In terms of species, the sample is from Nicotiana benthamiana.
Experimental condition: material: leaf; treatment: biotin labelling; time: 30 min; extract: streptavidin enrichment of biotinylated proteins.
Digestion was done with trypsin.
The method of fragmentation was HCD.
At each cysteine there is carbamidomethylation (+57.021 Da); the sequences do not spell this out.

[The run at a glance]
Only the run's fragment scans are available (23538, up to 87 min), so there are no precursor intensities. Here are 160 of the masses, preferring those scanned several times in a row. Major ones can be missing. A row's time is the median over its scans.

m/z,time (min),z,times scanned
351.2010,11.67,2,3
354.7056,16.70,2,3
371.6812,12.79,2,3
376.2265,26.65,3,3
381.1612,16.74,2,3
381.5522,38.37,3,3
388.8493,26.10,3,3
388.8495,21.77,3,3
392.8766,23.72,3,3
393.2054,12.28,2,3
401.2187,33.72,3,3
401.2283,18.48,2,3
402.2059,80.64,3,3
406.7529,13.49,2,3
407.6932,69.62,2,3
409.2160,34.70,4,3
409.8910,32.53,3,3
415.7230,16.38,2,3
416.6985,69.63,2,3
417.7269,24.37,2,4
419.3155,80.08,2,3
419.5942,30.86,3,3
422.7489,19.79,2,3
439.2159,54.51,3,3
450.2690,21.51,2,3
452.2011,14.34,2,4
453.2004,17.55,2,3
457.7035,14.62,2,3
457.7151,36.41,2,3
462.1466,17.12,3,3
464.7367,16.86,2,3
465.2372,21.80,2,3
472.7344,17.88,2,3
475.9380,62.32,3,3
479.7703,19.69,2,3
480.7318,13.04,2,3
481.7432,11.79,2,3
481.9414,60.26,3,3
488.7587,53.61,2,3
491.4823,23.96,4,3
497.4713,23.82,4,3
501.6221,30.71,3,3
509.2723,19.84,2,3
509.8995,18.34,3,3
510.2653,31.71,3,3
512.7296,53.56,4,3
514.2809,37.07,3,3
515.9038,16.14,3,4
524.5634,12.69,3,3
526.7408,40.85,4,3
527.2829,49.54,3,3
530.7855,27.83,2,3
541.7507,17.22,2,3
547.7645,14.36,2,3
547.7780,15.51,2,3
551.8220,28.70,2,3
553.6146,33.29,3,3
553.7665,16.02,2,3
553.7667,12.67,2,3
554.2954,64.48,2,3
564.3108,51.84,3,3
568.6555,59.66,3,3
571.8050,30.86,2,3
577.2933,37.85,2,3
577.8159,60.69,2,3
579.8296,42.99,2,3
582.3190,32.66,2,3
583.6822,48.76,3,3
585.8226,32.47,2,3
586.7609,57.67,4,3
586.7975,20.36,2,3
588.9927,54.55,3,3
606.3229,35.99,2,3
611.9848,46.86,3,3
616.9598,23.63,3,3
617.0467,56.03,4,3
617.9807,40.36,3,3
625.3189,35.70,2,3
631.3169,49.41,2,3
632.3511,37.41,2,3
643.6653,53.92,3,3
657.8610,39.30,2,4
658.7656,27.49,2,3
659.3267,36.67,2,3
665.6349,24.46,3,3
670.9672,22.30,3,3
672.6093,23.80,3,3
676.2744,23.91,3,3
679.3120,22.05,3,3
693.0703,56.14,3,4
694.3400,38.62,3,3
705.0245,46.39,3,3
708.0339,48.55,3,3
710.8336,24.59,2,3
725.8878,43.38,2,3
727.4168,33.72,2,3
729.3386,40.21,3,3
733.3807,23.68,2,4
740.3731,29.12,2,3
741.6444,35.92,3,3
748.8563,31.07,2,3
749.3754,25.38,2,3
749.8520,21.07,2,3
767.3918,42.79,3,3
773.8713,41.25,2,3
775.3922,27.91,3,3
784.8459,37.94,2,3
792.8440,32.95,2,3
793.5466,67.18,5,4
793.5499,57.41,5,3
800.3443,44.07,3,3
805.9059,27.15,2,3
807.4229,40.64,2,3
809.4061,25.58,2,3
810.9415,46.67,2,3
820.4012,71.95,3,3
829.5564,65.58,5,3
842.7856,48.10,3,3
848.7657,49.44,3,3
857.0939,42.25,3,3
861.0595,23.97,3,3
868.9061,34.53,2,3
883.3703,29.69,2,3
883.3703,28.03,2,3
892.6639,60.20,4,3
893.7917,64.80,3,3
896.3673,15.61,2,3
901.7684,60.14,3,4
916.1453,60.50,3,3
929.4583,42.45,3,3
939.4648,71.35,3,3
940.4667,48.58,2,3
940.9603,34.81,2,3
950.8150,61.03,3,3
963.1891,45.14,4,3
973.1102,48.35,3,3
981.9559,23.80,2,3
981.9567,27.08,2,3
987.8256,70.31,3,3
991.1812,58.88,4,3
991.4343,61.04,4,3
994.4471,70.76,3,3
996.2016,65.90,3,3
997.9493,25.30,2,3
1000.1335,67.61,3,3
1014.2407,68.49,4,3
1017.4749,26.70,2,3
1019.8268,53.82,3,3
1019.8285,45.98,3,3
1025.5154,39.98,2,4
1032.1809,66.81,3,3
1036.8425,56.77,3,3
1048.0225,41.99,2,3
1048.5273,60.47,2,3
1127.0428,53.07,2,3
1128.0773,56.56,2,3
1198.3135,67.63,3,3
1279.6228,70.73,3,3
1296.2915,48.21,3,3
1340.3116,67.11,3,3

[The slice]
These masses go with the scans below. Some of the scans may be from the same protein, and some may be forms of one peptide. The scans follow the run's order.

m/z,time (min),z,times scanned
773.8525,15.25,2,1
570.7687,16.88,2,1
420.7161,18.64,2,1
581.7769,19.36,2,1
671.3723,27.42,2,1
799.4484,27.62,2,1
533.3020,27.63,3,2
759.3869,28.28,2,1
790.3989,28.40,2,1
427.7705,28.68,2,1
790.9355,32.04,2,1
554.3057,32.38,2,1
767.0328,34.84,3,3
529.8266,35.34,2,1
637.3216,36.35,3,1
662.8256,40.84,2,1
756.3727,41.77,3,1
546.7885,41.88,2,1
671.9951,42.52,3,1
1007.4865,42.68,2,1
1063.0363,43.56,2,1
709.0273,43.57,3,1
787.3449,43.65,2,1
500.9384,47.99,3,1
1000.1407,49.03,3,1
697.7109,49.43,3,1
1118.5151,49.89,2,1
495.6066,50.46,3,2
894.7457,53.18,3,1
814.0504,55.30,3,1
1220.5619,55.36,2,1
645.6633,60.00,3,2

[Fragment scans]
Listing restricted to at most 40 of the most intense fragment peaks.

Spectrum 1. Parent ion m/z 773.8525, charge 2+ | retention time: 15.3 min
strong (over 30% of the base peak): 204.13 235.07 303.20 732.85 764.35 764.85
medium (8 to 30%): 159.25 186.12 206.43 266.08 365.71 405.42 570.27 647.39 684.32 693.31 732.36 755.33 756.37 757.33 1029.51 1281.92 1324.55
Rank 1: no confident match

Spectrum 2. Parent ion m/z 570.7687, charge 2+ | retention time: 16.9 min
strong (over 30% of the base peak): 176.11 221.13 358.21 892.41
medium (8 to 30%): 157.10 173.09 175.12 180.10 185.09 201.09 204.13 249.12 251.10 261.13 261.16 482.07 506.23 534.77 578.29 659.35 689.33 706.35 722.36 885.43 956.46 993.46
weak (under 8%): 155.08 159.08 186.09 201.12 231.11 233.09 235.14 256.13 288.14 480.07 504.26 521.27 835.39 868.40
Rank 1: FTGEQGYPGGK
Estimated confidence: confident
From: Chlorophyll a-b binding protein, chloroplastic (LOC104221518, A0A1U7W9G7, Nicotiana sylvestris)
Fragment assignments: 204.13 (y2) | 261.16 (y3) | 358.21 (y4) | 521.27 (y5) | 578.29 (y6) | 706.35 (y7) | 835.39 (y8) | 892.41 (y9) | 993.46 (y10) | 249.12 (b2) | 689.33 (y7-NH3) | 231.11 (b2-H2O) | 288.14 (b3-H2O) | 221.13 (a2) | 155.08 (int PG) | 159.08 (int TG)

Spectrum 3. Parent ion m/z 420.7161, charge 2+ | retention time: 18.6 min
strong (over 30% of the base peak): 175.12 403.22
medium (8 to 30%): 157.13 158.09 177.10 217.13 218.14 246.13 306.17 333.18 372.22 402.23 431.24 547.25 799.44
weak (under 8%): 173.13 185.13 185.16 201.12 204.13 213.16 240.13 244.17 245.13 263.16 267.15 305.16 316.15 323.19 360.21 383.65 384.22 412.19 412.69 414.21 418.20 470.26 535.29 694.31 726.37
Rank 1: TGFYPAGK
Estimated confidence: fairly confident
From: Protein TSS isoform X1 (LOC107776855, A0A1S3YJJ8, Nicotiana tabacum)
Fragment assignments: 204.13 (y2) | 372.22 (y4) | 535.29 (y5) | 694.31 (b7)

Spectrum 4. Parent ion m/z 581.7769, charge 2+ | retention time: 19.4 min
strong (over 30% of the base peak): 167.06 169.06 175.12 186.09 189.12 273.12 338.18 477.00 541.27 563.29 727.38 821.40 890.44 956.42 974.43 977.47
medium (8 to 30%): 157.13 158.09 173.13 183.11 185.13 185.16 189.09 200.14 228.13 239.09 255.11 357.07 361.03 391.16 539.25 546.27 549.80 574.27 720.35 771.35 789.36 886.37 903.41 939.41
Rank 1: ANSYSVHGSALG
Estimated confidence: confident
From: transketolase (LOC104230044, A0A1U7WM95, Nicotiana sylvestris)
Fragment assignments: 189.12 (y2) | 541.27 (y6) | 727.38 (y8) | 890.44 (y9) | 977.47 (y10) | 186.09 (b2) | 273.12 (b3) | 903.41 (b9) | 974.43 (b10) | 169.06 (b2-NH3) | 255.11 (b3-H2O) | 886.37 (b9-NH3) | 956.42 (b10-H2O) | 158.09 (a2) | 157.13 (int AL-CO) | 185.13 (int AL)

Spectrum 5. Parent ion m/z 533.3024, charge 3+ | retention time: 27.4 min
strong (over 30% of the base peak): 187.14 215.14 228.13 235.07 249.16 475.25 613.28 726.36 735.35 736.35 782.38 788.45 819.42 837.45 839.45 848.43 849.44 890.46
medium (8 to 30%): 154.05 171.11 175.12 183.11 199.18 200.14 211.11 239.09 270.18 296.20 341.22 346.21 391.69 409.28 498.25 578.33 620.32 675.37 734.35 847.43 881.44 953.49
Rank 1: QKLPQLAGSSIEGAAK
Estimated confidence: fairly confident
From: transketolase (LOC104230044, A0A1U7WM95, Nicotiana sylvestris)
Fragment assignments: 346.21 (y4) | 475.25 (y5) | 675.37 (y7) | 819.42 (y9) | 890.46 (y10) | 200.14 (y2-H2O) | 578.33 (b5-NH3)

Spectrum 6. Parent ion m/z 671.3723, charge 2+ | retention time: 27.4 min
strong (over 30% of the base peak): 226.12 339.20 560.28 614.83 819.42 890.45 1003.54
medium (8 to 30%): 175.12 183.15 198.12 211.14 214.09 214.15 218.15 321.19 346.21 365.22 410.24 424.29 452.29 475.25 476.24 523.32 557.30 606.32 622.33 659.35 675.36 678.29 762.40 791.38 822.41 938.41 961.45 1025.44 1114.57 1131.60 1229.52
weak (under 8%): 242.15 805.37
Against scan 5, this peptide measures about 256.16 Da lighter. Shared peaks include that scan's y4, y5, y7, y9 and y10.
Rank 1: LPQLAGSSIEGAAK
Estimated confidence: confident
From: transketolase (LOC104230044, A0A1U7WM95, Nicotiana sylvestris)
Fragment assignments: 218.15 (y2) | 346.21 (y4) | 475.25 (y5) | 675.36 (y7) | 762.40 (y8) | 819.42 (y9) | 890.45 (y10) | 1003.54 (y11) | 1131.60 (y12) | 614.83 (y13²⁺) | 211.14 (b2) | 339.20 (b3) | 452.29 (b4) | 523.32 (b5) | 1114.57 (y12-NH3) | 557.30 (y12-H2O²⁺) | 606.32 (y13-NH3²⁺) | 321.19 (b3-H2O) | 183.15 (a2) | 424.29 (a4) | 198.12 (int PQ-CO) | 214.15 (int QL-CO) | 226.12 (int PQ) | 242.15 (int QL) | 410.24 (int PQLA)
Likely interfering peptide: IGFSM(+15.99)ISDAEEK (2+, m/z 671.81): 476.24 (y4) | 678.29 (y6) | 791.38 (y7) | 938.41 (y8) | 1025.44 (y9) | 1229.52 (y11)

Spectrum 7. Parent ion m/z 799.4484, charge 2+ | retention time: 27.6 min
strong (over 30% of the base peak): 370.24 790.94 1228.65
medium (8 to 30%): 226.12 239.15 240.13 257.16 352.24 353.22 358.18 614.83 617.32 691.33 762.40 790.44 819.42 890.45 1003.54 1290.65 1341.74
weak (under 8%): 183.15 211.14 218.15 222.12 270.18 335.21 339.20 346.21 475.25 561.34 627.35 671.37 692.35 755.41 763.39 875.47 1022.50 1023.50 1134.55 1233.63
Same neutral mass as scan 5, at another charge and at about the same time. Shared peaks include scan 5's y4, y5, y9 and y10.
Rank 1: QKLPQLAGSSIEGAAK
Estimated confidence: confident
From: transketolase (LOC104230044, A0A1U7WM95, Nicotiana sylvestris)
Fragment assignments: 218.15 (y2) | 346.21 (y4) | 475.25 (y5) | 762.40 (y8) | 819.42 (y9) | 890.45 (y10) | 1003.54 (y11) | 1228.65 (y13) | 614.83 (y13²⁺) | 1341.74 (y14) | 671.37 (y14²⁺) | 257.16 (b2) | 370.24 (b3) | 239.15 (b2-H2O) | 240.13 (b2-NH3) | 352.24 (b3-H2O) | 353.22 (b3-NH3) | 790.44 (precursor-H2O²⁺) | 790.94 (precursor-NH3²⁺) | 183.15 (int LP-CO) | 211.14 (int LP) | 226.12 (int PQ) | 339.20 (int LPQ)

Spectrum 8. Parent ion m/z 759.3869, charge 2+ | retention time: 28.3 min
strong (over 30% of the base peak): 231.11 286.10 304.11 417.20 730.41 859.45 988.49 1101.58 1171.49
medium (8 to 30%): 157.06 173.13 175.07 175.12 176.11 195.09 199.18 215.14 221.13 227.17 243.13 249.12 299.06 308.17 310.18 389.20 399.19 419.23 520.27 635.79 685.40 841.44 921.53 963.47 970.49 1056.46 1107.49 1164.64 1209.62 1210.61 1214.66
Rank 1: SSELLQ(+0.98)EPLTNSAK
Estimated confidence: confident
From: Shikimate O-hydroxycinnamoyltransferase-like (LOC104246474, A0A1U7Y8Z3, Nicotiana sylvestris)
Fragment assignments: 419.23 (y4) | 520.27 (y5) | 730.41 (y7) | 859.45 (y8) | 988.49 (y9) | 1101.58 (y10) | 1214.66 (y11) | 175.07 (b2) | 304.11 (b3) | 417.20 (b4) | 841.44 (y8-H2O) | 970.49 (y9-H2O) | 157.06 (b2-H2O) | 286.10 (b3-H2O) | 399.19 (b4-H2O) | 389.20 (a4) | 199.18 (int LL-CO) | 215.14 (int LT) | 227.17 (int LL) | 243.13 (int EL)

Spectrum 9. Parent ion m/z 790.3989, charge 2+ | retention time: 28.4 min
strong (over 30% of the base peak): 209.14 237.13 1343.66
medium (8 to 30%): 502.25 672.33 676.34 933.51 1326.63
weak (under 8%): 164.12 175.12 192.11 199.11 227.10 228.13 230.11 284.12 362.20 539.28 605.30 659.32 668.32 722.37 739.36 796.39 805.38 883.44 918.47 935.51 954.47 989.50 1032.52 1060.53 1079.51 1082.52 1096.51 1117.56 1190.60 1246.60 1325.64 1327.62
Rank 1: HVPEGAALEAGWNTK
Estimated confidence: confident
From: transketolase (LOC104230044, A0A1U7WM95, Nicotiana sylvestris)
Fragment assignments: 362.20 (y3) | 605.30 (y5) | 676.34 (y6) | 805.38 (y7) | 918.47 (y8) | 989.50 (y9) | 1060.53 (y10) | 1117.56 (y11) | 1246.60 (y12) | 1343.66 (y13) | 672.33 (y13²⁺) | 237.13 (b2) | 1032.52 (b11) | 659.32 (y6-NH3) | 1325.64 (y13-H2O) | 1326.63 (y13-NH3) | 209.14 (a2) | 199.11 (int PE-CO) | 227.10 (int PE) | 284.12 (int PEG) | 539.28 (int PEGAAL)

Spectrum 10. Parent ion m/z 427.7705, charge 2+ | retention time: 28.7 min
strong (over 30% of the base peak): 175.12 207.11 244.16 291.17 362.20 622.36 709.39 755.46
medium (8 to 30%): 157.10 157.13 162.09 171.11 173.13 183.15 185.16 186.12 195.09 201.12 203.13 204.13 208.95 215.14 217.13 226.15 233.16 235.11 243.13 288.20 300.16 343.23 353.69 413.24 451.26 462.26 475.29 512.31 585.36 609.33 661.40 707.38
Rank 1: VGLELVPK
Estimated confidence: confident
From: Protein TSS isoform X1 (LOC107776855, A0A1S3YJJ8, Nicotiana tabacum)
Fragment assignments: 244.16 (y2) | 343.23 (y3) | 585.36 (y5) | 755.46 (y7) | 157.10 (b2) | 512.31 (b5) | 226.15 (y2-H2O) | 300.16 (int GLE) | 413.24 (int GLEL)

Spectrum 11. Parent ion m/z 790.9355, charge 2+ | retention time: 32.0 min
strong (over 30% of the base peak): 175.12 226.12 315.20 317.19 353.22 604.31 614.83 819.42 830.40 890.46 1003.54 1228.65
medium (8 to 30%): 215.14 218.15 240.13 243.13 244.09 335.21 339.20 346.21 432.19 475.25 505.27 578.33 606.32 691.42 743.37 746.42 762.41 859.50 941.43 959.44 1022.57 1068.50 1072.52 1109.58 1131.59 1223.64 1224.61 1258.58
Against scan 7, this peptide measures about 17.03 Da lighter. Recurring here: that scan's y2, y4, y5, y9, y10, y11, y13 and y13²⁺. Moved by the same mass: scan 7's b2 to 240.13, b3 to 353.22.
Rank 1: (-17.03)-QKLPQLAGSSIEGAAK
Estimated confidence: confident
From: transketolase (LOC104230044, A0A1U7WM95, Nicotiana sylvestris)
Fragment assignments: 218.15 (y2) | 346.21 (y4) | 475.25 (y5) | 819.42 (y9) | 890.46 (y10) | 1003.54 (y11) | 1131.59 (y12) | 1228.65 (y13) | 614.83 (y13²⁺) | 240.13 (b2) | 353.22 (b3) | 578.33 (b5) | 691.42 (b6) | 606.32 (y13-NH3²⁺) | 335.21 (b3-H2O) | 215.14 (int IE-CO) | 226.12 (int PQ) | 243.13 (int IE) | 339.20 (int LPQ)

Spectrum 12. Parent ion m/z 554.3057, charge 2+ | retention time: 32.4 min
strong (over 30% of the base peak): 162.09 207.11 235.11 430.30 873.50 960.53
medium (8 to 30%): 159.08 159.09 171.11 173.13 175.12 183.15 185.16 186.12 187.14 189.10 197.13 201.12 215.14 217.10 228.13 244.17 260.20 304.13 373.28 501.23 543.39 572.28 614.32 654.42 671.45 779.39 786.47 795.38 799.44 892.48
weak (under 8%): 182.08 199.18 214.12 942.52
Rank 1: FSSDQLGLLK
Estimated confidence: confident
From: Shikimate O-hydroxycinnamoyltransferase-like (LOC104246474, A0A1U7Y8Z3, Nicotiana sylvestris)
Fragment assignments: 260.20 (y2) | 373.28 (y3) | 430.30 (y4) | 543.39 (y5) | 671.45 (y6) | 786.47 (y7) | 873.50 (y8) | 960.53 (y9) | 235.11 (b2) | 654.42 (y6-NH3) | 942.52 (y9-H2O) | 217.10 (b2-H2O) | 304.13 (b3-H2O) | 207.11 (a2) | 171.11 (int LG)

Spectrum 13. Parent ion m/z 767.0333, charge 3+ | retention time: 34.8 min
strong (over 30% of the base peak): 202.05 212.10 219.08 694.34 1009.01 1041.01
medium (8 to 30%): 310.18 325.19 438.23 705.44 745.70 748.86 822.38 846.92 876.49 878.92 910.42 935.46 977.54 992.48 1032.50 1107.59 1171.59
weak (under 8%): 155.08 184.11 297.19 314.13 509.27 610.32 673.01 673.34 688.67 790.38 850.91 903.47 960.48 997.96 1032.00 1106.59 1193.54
Rank 1: AM(+15.99)PNILM(+15.99)FRPADGNETAGAYK
Estimated confidence: confident
From: transketolase (LOC104230044, A0A1U7WM95, Nicotiana sylvestris)
Fragment assignments: 310.18 (y2) | 509.27 (y5) | 610.32 (y6) | 910.42 (y9) | 1193.54 (y12) | 748.86 (y14²⁺) | 822.38 (y15²⁺) | 878.92 (y16²⁺) | 935.46 (y17²⁺) | 992.48 (y18²⁺) | 1041.01 (y19²⁺) | 694.34 (y19³⁺) | 219.08 (b2) | 790.38 (y15-CH4SO²⁺) | 846.92 (y16-CH4SO²⁺) | 903.47 (y17-CH4SO²⁺) | 960.48 (y18-CH4SO²⁺) | 1009.01 (y19-CH4SO²⁺) | 1032.00 (y19-H2O²⁺) | 1032.50 (y19-NH3²⁺) | 155.08 (b2-CH4SO) | 745.70 (precursor-CH4SO³⁺) | 184.11 (int PN-CO) | 212.10 (int PN) | 325.19 (int PNI)

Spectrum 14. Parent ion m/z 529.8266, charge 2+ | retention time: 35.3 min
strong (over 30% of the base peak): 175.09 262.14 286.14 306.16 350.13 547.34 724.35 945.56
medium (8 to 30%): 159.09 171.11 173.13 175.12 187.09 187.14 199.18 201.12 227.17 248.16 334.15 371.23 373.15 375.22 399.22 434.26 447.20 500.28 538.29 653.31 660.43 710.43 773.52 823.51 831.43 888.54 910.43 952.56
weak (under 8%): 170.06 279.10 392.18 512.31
Rank 1: IGDLLISVTK
Estimated confidence: confident
From: Protein TSS isoform X1 (LOC107776855, A0A1S3YJJ8, Nicotiana tabacum)
Fragment assignments: 248.16 (y2) | 434.26 (y4) | 547.34 (y5) | 660.43 (y6) | 888.54 (y8) | 945.56 (y9) | 171.11 (b2) | 286.14 (b3) | 399.22 (b4) | 512.31 (b5) | 371.23 (a4)
Likely interfering peptide: FWADYIDK (2+, m/z 529.25): 262.14 (y2) | 334.15 (b2) | 375.22 (y3) | 538.29 (y4) | 653.31 (y5) | 724.35 (y6) | 910.43 (y7)

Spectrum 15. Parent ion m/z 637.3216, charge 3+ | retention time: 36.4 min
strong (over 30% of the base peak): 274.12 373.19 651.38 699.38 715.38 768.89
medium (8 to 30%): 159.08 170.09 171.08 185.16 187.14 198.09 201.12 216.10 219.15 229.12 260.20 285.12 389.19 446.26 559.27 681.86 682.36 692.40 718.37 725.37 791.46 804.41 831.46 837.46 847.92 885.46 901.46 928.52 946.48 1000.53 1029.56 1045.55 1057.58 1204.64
Rank 1: GGTSASSSAFEHVFVGEIK
Estimated confidence: fairly confident
From: Poly(U)-specific endoribonuclease-B (LOC104225777, A0A1U7WBC2, Nicotiana sylvestris)
Fragment assignments: 260.20 (y2) | 446.26 (y4) | 692.40 (y6) | 791.46 (y7) | 928.52 (y8) | 1204.64 (y10) | 681.86 (y12²⁺) | 725.37 (y13²⁺) | 768.89 (y14²⁺) | 804.41 (y15²⁺) | 847.92 (y16²⁺) | 216.10 (b3) | 198.09 (b3-H2O) | 285.12 (b4-H2O) | 682.36 (y12²⁺ 13C)

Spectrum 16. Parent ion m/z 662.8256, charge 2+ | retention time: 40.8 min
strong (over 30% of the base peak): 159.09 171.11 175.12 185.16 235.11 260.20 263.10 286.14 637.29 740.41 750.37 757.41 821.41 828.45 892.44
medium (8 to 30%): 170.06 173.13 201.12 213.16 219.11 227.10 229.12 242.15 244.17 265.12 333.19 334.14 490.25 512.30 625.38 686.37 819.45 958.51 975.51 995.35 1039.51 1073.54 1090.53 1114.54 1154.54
Rank 1: GLDFAALM(+15.99)DDIK
Estimated confidence: confident
From: Aspartate aminotransferase (LOC104248685, A0A1U7YVS5, Nicotiana sylvestris)
Fragment assignments: 260.20 (y2) | 490.25 (y4) | 637.29 (y5) | 750.37 (y6) | 821.41 (y7) | 892.44 (y8) | 1039.51 (y9) | 1154.54 (y10) | 171.11 (b2) | 286.14 (b3) | 686.37 (y6-CH4SO) | 757.41 (y7-CH4SO) | 828.45 (y8-CH4SO) | 975.51 (y9-CH4SO) | 1090.53 (y10-CH4SO) | 1114.54 (b11-CH4SO) | 334.14 (int DFA)

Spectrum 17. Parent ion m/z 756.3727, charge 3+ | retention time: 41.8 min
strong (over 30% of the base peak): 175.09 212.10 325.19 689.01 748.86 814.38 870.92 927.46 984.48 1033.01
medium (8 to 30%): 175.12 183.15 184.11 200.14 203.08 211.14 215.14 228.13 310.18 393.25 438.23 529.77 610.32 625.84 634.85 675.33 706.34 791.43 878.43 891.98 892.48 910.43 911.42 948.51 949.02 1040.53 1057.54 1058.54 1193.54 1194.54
Compared with scan 13, this peptide measures about 31.98 Da lighter. The peaks in common include that scan's y2, y6, y9, y12 and y14²⁺.
Rank 1: AMPNILMFRPADGNETAGAYK
Estimated confidence: confident
From: transketolase (LOC104230044, A0A1U7WM95, Nicotiana sylvestris)
Fragment assignments: 310.18 (y2) | 438.23 (y4) | 610.32 (y6) | 910.43 (y9) | 1193.54 (y12) | 675.33 (y13²⁺) | 748.86 (y14²⁺) | 814.38 (y15²⁺) | 870.92 (y16²⁺) | 927.46 (y17²⁺) | 984.48 (y18²⁺) | 1033.01 (y19²⁺) | 689.01 (y19³⁺) | 203.08 (b2) | 1057.54 (b9-NH3) | 175.09 (a2) | 184.11 (int PN-CO) | 200.14 (int NI-CO) | 212.10 (int PN) | 228.13 (int NI) | 325.19 (int PNI) | 1194.54 (y12 13C)

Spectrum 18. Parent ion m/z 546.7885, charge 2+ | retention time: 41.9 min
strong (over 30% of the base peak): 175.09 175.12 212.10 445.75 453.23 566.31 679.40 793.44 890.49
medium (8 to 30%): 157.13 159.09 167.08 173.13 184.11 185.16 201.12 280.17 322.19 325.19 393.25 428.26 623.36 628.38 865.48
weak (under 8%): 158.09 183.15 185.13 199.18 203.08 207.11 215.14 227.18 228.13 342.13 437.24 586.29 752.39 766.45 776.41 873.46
Rank 1: AMPNILMFR
Estimated confidence: confident
From: transketolase (LOC104230044, A0A1U7WM95, Nicotiana sylvestris)
Fragment assignments: 175.12 (y1) | 322.19 (y2) | 453.23 (y3) | 566.31 (y4) | 679.40 (y5) | 793.44 (y6) | 890.49 (y7) | 445.75 (y7²⁺) | 203.08 (b2) | 158.09 (y1-NH3) | 776.41 (y6-NH3) | 873.46 (y7-NH3) | 437.24 (y7-NH3²⁺) | 175.09 (a2) | 184.11 (int PN-CO) | 199.18 (int IL-CO) | 212.10 (int PN) | 227.18 (int IL) | 228.13 (int NI) | 325.19 (int PNI)

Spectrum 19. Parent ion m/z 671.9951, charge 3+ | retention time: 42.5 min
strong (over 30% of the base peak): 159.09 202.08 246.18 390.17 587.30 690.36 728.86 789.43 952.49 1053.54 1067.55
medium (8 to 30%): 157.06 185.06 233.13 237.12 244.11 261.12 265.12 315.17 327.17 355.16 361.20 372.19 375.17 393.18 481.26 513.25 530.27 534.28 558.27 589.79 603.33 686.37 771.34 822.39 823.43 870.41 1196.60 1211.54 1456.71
Rank 1: SNLGWPYEPFHVPEDVK
Estimated confidence: confident
From: transketolase (LOC104230044, A0A1U7WM95, Nicotiana sylvestris)
Fragment assignments: 246.18 (y2) | 587.30 (y5) | 686.37 (y6) | 823.43 (y7) | 1067.55 (y9) | 534.28 (y9²⁺) | 1196.60 (y10) | 1456.71 (y12) | 728.86 (y12²⁺) | 202.08 (b2) | 315.17 (b3) | 372.19 (b4) | 558.27 (b5) | 952.49 (y8-H2O) | 589.79 (y10-H2O²⁺) | 185.06 (b2-NH3) | 355.16 (b4-NH3) | 530.27 (a5) | 233.13 (int PY-CO) | 244.11 (int GW) | 261.12 (int PY) | 390.17 (int PYE) | 481.26 (int PFHV) | 771.34 (int PYEPFH) | 159.09 (immonium W)
Likely interfering peptide: GAYTYVSELWR (2+, m/z 672.83): 393.18 (b4) | 603.33 (y4) | 690.36 (y5) | 789.43 (y6) | 1053.54 (y8)

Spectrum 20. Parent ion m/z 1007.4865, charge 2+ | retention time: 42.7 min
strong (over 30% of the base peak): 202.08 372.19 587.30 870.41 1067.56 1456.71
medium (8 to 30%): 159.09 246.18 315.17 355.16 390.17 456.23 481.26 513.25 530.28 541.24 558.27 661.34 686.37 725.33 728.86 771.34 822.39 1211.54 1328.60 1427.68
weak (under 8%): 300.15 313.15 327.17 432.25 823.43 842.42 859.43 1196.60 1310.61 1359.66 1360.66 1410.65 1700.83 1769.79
The same neutral mass as scan 19, in a different charge state and at about the same time. Recurring here: that scan's y2, y5, y6, y7, y9, y10, y12 and y12²⁺.
Rank 1: SNLGWPYEPFHVPEDVK
Estimated confidence: confident
From: transketolase (LOC104230044, A0A1U7WM95, Nicotiana sylvestris)
Fragment assignments: 246.18 (y2) | 587.30 (y5) | 686.37 (y6) | 823.43 (y7) | 1067.56 (y9) | 1196.60 (y10) | 1359.66 (y11) | 1456.71 (y12) | 728.86 (y12²⁺) | 202.08 (b2) | 315.17 (b3) | 372.19 (b4) | 558.27 (b5) | 1328.60 (b11) | 1427.68 (b12) | 355.16 (b4-NH3) | 541.24 (b5-NH3) | 1310.61 (b11-H2O) | 1410.65 (b12-NH3) | 530.28 (a5) | 390.17 (int PYE) | 481.26 (int PFHV) | 771.34 (int PYEPFH) | 159.09 (immonium W) | 1360.66 (y11 13C)

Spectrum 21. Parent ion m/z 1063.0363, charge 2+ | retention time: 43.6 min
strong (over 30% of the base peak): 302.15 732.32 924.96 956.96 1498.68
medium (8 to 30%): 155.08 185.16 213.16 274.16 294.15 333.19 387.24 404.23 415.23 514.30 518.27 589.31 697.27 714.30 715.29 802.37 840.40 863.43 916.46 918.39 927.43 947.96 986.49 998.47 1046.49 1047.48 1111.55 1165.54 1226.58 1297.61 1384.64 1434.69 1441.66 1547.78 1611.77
Rank 1: VLPGFLGGSADLASSNMTLM(+15.99)K
Estimated confidence: fairly confident
Close rivals: VLPGFLGGSADLASSNM(+15.99)TLMK - doubtful
Too few site-determining ions to place the modification firmly.
From: transketolase (LOC104230044, A0A1U7WM95, Nicotiana sylvestris)
Fragment assignments for the first candidate: 294.15 (y2) | 840.40 (y7) | 927.43 (y8) | 998.47 (y9) | 1111.55 (y10) | 1226.58 (y11) | 1297.61 (y12) | 1384.64 (y13) | 1441.66 (y14) | 1498.68 (y15) | 1611.77 (y16) | 956.96 (y19²⁺) | 213.16 (b2) | 514.30 (b5) | 863.43 (y8-CH4SO) | 1434.69 (y15-CH4SO) | 1547.78 (y16-CH4SO) | 924.96 (y19-CH4SO²⁺) | 947.96 (y19-H2O²⁺) | 185.16 (a2) | 155.08 (int PG) | 302.15 (int PGF) | 415.23 (int LPGF)

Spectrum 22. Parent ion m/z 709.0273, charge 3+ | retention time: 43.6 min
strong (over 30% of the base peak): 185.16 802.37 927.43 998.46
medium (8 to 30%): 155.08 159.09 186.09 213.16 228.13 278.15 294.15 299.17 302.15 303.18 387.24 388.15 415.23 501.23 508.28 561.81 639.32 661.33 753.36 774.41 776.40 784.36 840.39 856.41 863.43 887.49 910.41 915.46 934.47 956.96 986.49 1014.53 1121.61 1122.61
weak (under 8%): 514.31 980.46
Same neutral mass as scan 21, at another charge and at about the same time. Recurring here: scan 21's b2, b5, y2, y7, y8, y9 and y19²⁺.
Rank 1: VLPGFLGGSADLASSNMTLM(+15.99)K
Estimated confidence: confident
From: transketolase (LOC104230044, A0A1U7WM95, Nicotiana sylvestris)
Fragment assignments: 294.15 (y2) | 508.28 (y4) | 639.32 (y5) | 753.36 (y6) | 840.39 (y7) | 927.43 (y8) | 998.46 (y9) | 956.96 (y19²⁺) | 213.16 (b2) | 514.31 (b5) | 1014.53 (b11) | 776.40 (y7-CH4SO) | 863.43 (y8-CH4SO) | 910.41 (y8-NH3) | 934.47 (y9-CH4SO) | 980.46 (y9-H2O) | 185.16 (a2) | 228.13 (int LGG) | 302.15 (int PGF) | 415.23 (int LPGF)
Likely interfering peptide: QGLLCGSDGLPHLIVSGDQR (3+, m/z 708.03): 186.09 (b2) | 299.17 (b3) | 303.18 (y2) | 661.33 (y6) | 774.41 (y7) | 1121.61 (y10)

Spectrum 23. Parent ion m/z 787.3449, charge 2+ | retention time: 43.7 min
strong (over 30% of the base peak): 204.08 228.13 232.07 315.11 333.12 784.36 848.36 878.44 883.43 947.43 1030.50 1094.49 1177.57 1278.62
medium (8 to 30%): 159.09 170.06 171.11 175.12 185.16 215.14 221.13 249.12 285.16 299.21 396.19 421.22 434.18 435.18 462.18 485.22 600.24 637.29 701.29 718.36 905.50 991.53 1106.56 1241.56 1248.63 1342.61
Rank 1: CATFFVFTDYM(+15.99)R
Estimated confidence: confident
From: transketolase (LOC104230044, A0A1U7WM95, Nicotiana sylvestris)
Fragment assignments: 175.12 (y1) | 485.22 (y3) | 600.24 (y4) | 701.29 (y5) | 848.36 (y6) | 947.43 (y7) | 1094.49 (y8) | 1241.56 (y9) | 1342.61 (y10) | 232.07 (b2) | 333.12 (b3) | 421.22 (y3-CH4SO) | 637.29 (y5-CH4SO) | 784.36 (y6-CH4SO) | 883.43 (y7-CH4SO) | 1030.50 (y8-CH4SO) | 1177.57 (y9-CH4SO) | 1278.62 (y10-CH4SO) | 315.11 (b3-H2O) | 462.18 (b4-H2O) | 204.08 (a2) | 221.13 (int TF-CO) | 249.12 (int TF) | 396.19 (int TFF)

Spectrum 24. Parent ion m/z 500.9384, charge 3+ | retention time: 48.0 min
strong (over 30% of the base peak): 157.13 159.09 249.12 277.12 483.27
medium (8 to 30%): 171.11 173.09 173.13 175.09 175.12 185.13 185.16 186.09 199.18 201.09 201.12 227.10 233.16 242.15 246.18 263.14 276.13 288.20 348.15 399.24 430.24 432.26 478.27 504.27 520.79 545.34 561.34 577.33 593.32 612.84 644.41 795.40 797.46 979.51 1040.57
Rank 1: FEALGWH(+15.99)VIWVK
Estimated confidence: fairly confident
From: transketolase (LOC104230044, A0A1U7WM95, Nicotiana sylvestris)
Fragment assignments: 246.18 (y2) | 432.26 (y3) | 545.34 (y4) | 644.41 (y5) | 797.46 (y6) | 399.24 (y6²⁺) | 1040.57 (y8) | 520.79 (y8²⁺) | 577.33 (y9²⁺) | 612.84 (y10²⁺) | 277.12 (b2) | 348.15 (b3) | 249.12 (a2) | 157.13 (int AL-CO) | 171.11 (int LG) | 173.09 (int EA-CO) | 185.13 (int AL) | 201.09 (int EA) | 242.15 (int ALG) | 159.09 (immonium W)

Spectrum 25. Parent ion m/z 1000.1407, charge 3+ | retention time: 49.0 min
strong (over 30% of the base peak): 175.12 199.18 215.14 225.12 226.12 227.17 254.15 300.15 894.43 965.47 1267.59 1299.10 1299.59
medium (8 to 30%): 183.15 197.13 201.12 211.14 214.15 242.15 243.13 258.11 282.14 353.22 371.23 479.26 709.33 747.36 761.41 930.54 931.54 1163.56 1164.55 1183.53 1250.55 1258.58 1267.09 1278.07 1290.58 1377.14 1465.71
Rank 1: LIAFYDDN(+0.98)HISIDGDTEIAFTEDVGAR
Estimated confidence: tentative
Close rivals: LIAFYDDNHISIDGDTEIAFTEDVGAR via the M+1 peak - tentative
The extra dalton could be deamidation or an isotope peak.
From: transketolase (LOC104230044, A0A1U7WM95, Nicotiana sylvestris)
Fragment assignments for the first candidate: 175.12 (y1) | 747.36 (y7) | 894.43 (y8) | 965.47 (y9) | 227.17 (b2) | 1290.58 (b11) | 1377.14 (b25²⁺) | 199.18 (a2)

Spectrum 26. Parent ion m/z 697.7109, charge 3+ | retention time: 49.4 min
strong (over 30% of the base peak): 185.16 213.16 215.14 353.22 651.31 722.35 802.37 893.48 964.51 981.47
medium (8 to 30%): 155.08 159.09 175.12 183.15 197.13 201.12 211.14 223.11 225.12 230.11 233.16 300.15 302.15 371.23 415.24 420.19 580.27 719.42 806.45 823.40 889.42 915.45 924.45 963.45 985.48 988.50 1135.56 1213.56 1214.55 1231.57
Rank 1: VLPGFLGGSADLASSNMTLLK
Estimated confidence: fairly confident
From: a variant or close relative of transketolase (LOC104230044, A0A1U7WM95, Nicotiana sylvestris)
Fragment assignments: 806.45 (y7) | 893.48 (y8) | 964.51 (y9) | 213.16 (b2) | 185.16 (a2) | 300.15 (int ADL) | 302.15 (int PGF)

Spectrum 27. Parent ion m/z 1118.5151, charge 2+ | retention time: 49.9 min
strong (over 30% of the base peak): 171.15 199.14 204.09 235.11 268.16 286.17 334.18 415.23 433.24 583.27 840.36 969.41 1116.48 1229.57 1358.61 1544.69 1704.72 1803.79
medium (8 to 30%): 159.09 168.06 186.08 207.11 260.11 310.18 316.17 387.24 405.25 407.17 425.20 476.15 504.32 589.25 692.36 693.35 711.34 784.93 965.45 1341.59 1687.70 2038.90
Rank 1: VVSFVCWELFEEQSADYK
Estimated confidence: confident
From: transketolase (LOC104230044, A0A1U7WM95, Nicotiana sylvestris)
Fragment assignments: 310.18 (y2) | 425.20 (y3) | 583.27 (y5) | 840.36 (y7) | 969.41 (y8) | 1116.48 (y9) | 1229.57 (y10) | 1358.61 (y11) | 1544.69 (y12) | 1704.72 (y13) | 1803.79 (y14) | 199.14 (b2) | 286.17 (b3) | 433.24 (b4) | 1687.70 (y13-NH3) | 268.16 (b3-H2O) | 415.23 (b4-H2O) | 171.15 (a2) | 405.25 (a4) | 207.11 (int SF-CO) | 235.11 (int SF) | 260.11 (int VC) | 316.17 (int VSF-H2O) | 334.18 (int VSF) | 407.17 (int FVC) | 159.09 (immonium W)

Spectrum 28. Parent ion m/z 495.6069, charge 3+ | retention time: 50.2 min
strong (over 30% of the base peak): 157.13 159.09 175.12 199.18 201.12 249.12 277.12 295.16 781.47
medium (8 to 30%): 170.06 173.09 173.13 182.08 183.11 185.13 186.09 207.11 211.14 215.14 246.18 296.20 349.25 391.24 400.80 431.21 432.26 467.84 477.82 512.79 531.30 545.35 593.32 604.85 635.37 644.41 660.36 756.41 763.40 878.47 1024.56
Relative to scan 24, this peptide measures about 15.99 Da lighter. The peaks in common include scan 24's b2, y2, y3, y4 and y5. Shifted by that mass, divided by the ion's charge: scan 24's y6 to 781.47, y6²⁺ to 391.24, y8 to 1024.56, y8²⁺ to 512.79, y10²⁺ to 604.85.
Rank 1: FEALGWHVIWVK
Estimated confidence: confident
From: transketolase (LOC104230044, A0A1U7WM95, Nicotiana sylvestris)
Fragment assignments: 246.18 (y2) | 432.26 (y3) | 545.35 (y4) | 644.41 (y5) | 781.47 (y6) | 391.24 (y6²⁺) | 1024.56 (y8) | 512.79 (y8²⁺) | 604.85 (y10²⁺) | 277.12 (b2) | 660.36 (y11-H2O²⁺) | 249.12 (a2) | 157.13 (int AL-CO) | 185.13 (int AL) | 159.09 (immonium W)

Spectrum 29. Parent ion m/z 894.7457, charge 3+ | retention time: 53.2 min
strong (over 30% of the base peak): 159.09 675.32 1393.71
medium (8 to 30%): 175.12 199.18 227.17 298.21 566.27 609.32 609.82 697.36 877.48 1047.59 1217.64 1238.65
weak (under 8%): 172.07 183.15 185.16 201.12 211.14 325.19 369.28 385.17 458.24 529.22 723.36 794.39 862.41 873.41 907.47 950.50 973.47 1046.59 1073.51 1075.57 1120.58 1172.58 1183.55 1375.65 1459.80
Rank 1: unassigned

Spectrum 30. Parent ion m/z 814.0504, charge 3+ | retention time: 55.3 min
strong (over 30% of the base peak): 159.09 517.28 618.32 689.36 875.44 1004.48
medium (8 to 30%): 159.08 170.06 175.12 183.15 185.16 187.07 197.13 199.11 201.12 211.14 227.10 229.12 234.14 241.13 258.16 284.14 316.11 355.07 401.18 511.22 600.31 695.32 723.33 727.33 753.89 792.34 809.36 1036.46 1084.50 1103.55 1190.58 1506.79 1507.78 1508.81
Rank 1: WVDFFNPESQSVEWATPWSK
Estimated confidence: confident
From: Chlorophyll a-b binding protein, chloroplastic (LOC104221518, A0A1U7W9G7, Nicotiana sylvestris)
Fragment assignments: 234.14 (y2) | 517.28 (y4) | 618.32 (y5) | 689.36 (y6) | 875.44 (y7) | 1004.48 (y8) | 1103.55 (y9) | 1190.58 (y10) | 401.18 (b3) | 695.32 (b5) | 809.36 (b6) | 600.31 (y5-H2O) | 792.34 (b6-NH3) | 258.16 (a2) | 199.11 (int TP) | 201.12 (int VE-CO) | 227.10 (int PE) | 229.12 (int VE) | 284.14 (int PW) | 159.09 (immonium W)

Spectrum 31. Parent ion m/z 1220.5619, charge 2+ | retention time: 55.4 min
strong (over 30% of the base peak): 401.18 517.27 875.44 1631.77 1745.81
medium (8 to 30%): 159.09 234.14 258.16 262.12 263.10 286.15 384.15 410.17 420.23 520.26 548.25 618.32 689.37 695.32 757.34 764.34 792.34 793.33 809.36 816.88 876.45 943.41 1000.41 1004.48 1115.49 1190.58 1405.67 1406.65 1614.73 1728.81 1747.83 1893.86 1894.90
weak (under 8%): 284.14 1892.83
The same neutral mass as scan 30, at another charge and at about the same time. Recurring here: that scan's b6, y2, y4, y5, y6, y7, y8 and y10.
Rank 1: WVDFFNPESQSVEWATPWSK
Estimated confidence: confident
From: Chlorophyll a-b binding protein, chloroplastic (LOC104221518, A0A1U7W9G7, Nicotiana sylvestris)
Fragment assignments: 234.14 (y2) | 420.23 (y3) | 517.27 (y4) | 618.32 (y5) | 689.37 (y6) | 875.44 (y7) | 1004.48 (y8) | 1190.58 (y10) | 1405.67 (y12) | 1631.77 (y14) | 1745.81 (y15) | 286.15 (b2) | 401.18 (b3) | 548.25 (b4) | 695.32 (b5) | 809.36 (b6) | 1614.73 (y14-NH3) | 1728.81 (y15-NH3) | 792.34 (b6-NH3) | 258.16 (a2) | 520.26 (a4) | 262.12 (int FN) | 263.10 (int DF) | 284.14 (int PW) | 410.17 (int DFF) | 159.09 (immonium W)

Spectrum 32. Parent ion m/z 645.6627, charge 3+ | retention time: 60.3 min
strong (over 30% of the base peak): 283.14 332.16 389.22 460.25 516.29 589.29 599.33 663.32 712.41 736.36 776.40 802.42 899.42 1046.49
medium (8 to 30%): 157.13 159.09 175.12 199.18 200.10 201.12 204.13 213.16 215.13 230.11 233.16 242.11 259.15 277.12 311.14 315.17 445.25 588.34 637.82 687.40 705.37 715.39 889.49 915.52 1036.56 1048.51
Rank 1: LAM(+15.99)LAM(+15.99)LIFYFEAGQGK
Estimated confidence: confident
From: Chlorophyll a-b binding protein, chloroplastic (LOC104221518, A0A1U7W9G7, Nicotiana sylvestris)
Fragment assignments: 204.13 (y2) | 389.22 (y4) | 460.25 (y5) | 589.29 (y6) | 736.36 (y7) | 899.42 (y8) | 1046.49 (y9) | 802.42 (y14²⁺) | 332.16 (b3) | 445.25 (b4) | 516.29 (b5) | 663.32 (b6) | 776.40 (b7) | 889.49 (b8) | 1036.56 (b9) | 315.17 (y3-NH3) | 599.33 (b6-CH4SO) | 712.41 (b7-CH4SO) | 157.13 (a2) | 277.12 (int FE) | 283.14 (int FY-CO) | 311.14 (int FY)

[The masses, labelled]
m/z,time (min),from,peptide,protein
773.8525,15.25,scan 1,unlabelled,-
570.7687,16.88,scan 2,FTGEQGYPGGK,"Chlorophyll a-b binding protein, chloroplastic (A0A1U7W9G7)"
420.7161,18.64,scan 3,TGFYPAGK,Protein TSS isoform X1 (A0A1S3YJJ8)
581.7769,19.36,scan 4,ANSYSVHGSALG,transketolase (A0A1U7WM95)
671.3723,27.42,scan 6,LPQLAGSSIEGAAK,transketolase (A0A1U7WM95)
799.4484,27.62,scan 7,QKLPQLAGSSIEGAAK,transketolase (A0A1U7WM95)
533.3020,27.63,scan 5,QKLPQLAGSSIEGAAK,transketolase (A0A1U7WM95)
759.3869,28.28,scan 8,SSELLQ(+0.98)EPLTNSAK,Shikimate O-hydroxycinnamoyltransferase-like (A0A1U7Y8Z3)
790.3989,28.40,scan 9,HVPEGAALEAGWNTK,transketolase (A0A1U7WM95)
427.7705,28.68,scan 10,VGLELVPK,Protein TSS isoform X1 (A0A1S3YJJ8)
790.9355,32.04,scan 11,(-17.03)-QKLPQLAGSSIEGAAK,transketolase (A0A1U7WM95)
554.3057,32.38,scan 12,FSSDQLGLLK,Shikimate O-hydroxycinnamoyltransferase-like (A0A1U7Y8Z3)
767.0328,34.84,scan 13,AM(+15.99)PNILM(+15.99)FRPADGNETAGAYK,transketolase (A0A1U7WM95)
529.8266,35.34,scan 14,IGDLLISVTK,Protein TSS isoform X1 (A0A1S3YJJ8)
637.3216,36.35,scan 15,GGTSASSSAFEHVFVGEIK,Poly(U)-specific endoribonuclease-B (A0A1U7WBC2)
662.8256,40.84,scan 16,GLDFAALM(+15.99)DDIK,Aspartate aminotransferase (A0A1U7YVS5)
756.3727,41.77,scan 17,AMPNILMFRPADGNETAGAYK,transketolase (A0A1U7WM95)
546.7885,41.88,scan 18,AMPNILMFR,transketolase (A0A1U7WM95)
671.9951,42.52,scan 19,SNLGWPYEPFHVPEDVK,transketolase (A0A1U7WM95)
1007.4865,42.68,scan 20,SNLGWPYEPFHVPEDVK,transketolase (A0A1U7WM95)
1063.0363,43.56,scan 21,VLPGFLGGSADLASSNMTLM(+15.99)K (site uncertain),transketolase (A0A1U7WM95)
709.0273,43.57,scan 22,VLPGFLGGSADLASSNMTLM(+15.99)K,transketolase (A0A1U7WM95)
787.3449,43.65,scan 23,CATFFVFTDYM(+15.99)R,transketolase (A0A1U7WM95)
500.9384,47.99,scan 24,FEALGWH(+15.99)VIWVK,transketolase (A0A1U7WM95)
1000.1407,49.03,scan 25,LIAFYDDN(+0.98)HISIDGDTEIAFTEDVGAR (uncertain),transketolase (A0A1U7WM95)
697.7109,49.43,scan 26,VLPGFLGGSADLASSNMTLLK,a variant or close relative of transketolase (A0A1U7WM95)
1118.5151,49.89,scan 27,VVSFVCWELFEEQSADYK,transketolase (A0A1U7WM95)
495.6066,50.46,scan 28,FEALGWHVIWVK,transketolase (A0A1U7WM95)
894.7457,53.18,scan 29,unlabelled,-
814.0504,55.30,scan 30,WVDFFNPESQSVEWATPWSK,"Chlorophyll a-b binding protein, chloroplastic (A0A1U7W9G7)"
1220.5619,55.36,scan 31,WVDFFNPESQSVEWATPWSK,"Chlorophyll a-b binding protein, chloroplastic (A0A1U7W9G7)"
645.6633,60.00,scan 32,LAM(+15.99)LAM(+15.99)LIFYFEAGQGK,"Chlorophyll a-b binding protein, chloroplastic (A0A1U7W9G7)"

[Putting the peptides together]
- Scans 2, 30, 31 and 32: 3 peptides of Chlorophyll a-b binding protein, chloroplastic (LOC104221518, A0A1U7W9G7, Nicotiana sylvestris). These scans cover residues 160-179, 187-197 and 233-249 of its 257 residues.
- Scans 3, 10 and 14: 3 peptides of Protein TSS isoform X1 (LOC107776855, A0A1S3YJJ8, Nicotiana tabacum). These scans cover residues 259-266, 420-429 and 845-852 of its 1875 residues.
- Scans 4, 5, 6, 7, 9, 11, 13, 17, 18, 19, 20, 21, 22, 23, 24, 25, 26, 27 and 28: 13 peptides of transketolase (LOC104230044, A0A1U7WM95, Nicotiana sylvestris) or of its close relatives.
- Scans 8 and 12: 2 peptides of Shikimate O-hydroxycinnamoyltransferase-like (LOC104246474, A0A1U7Y8Z3, Nicotiana sylvestris). These scans cover residues 237-246 and 313-326 of its 436 residues.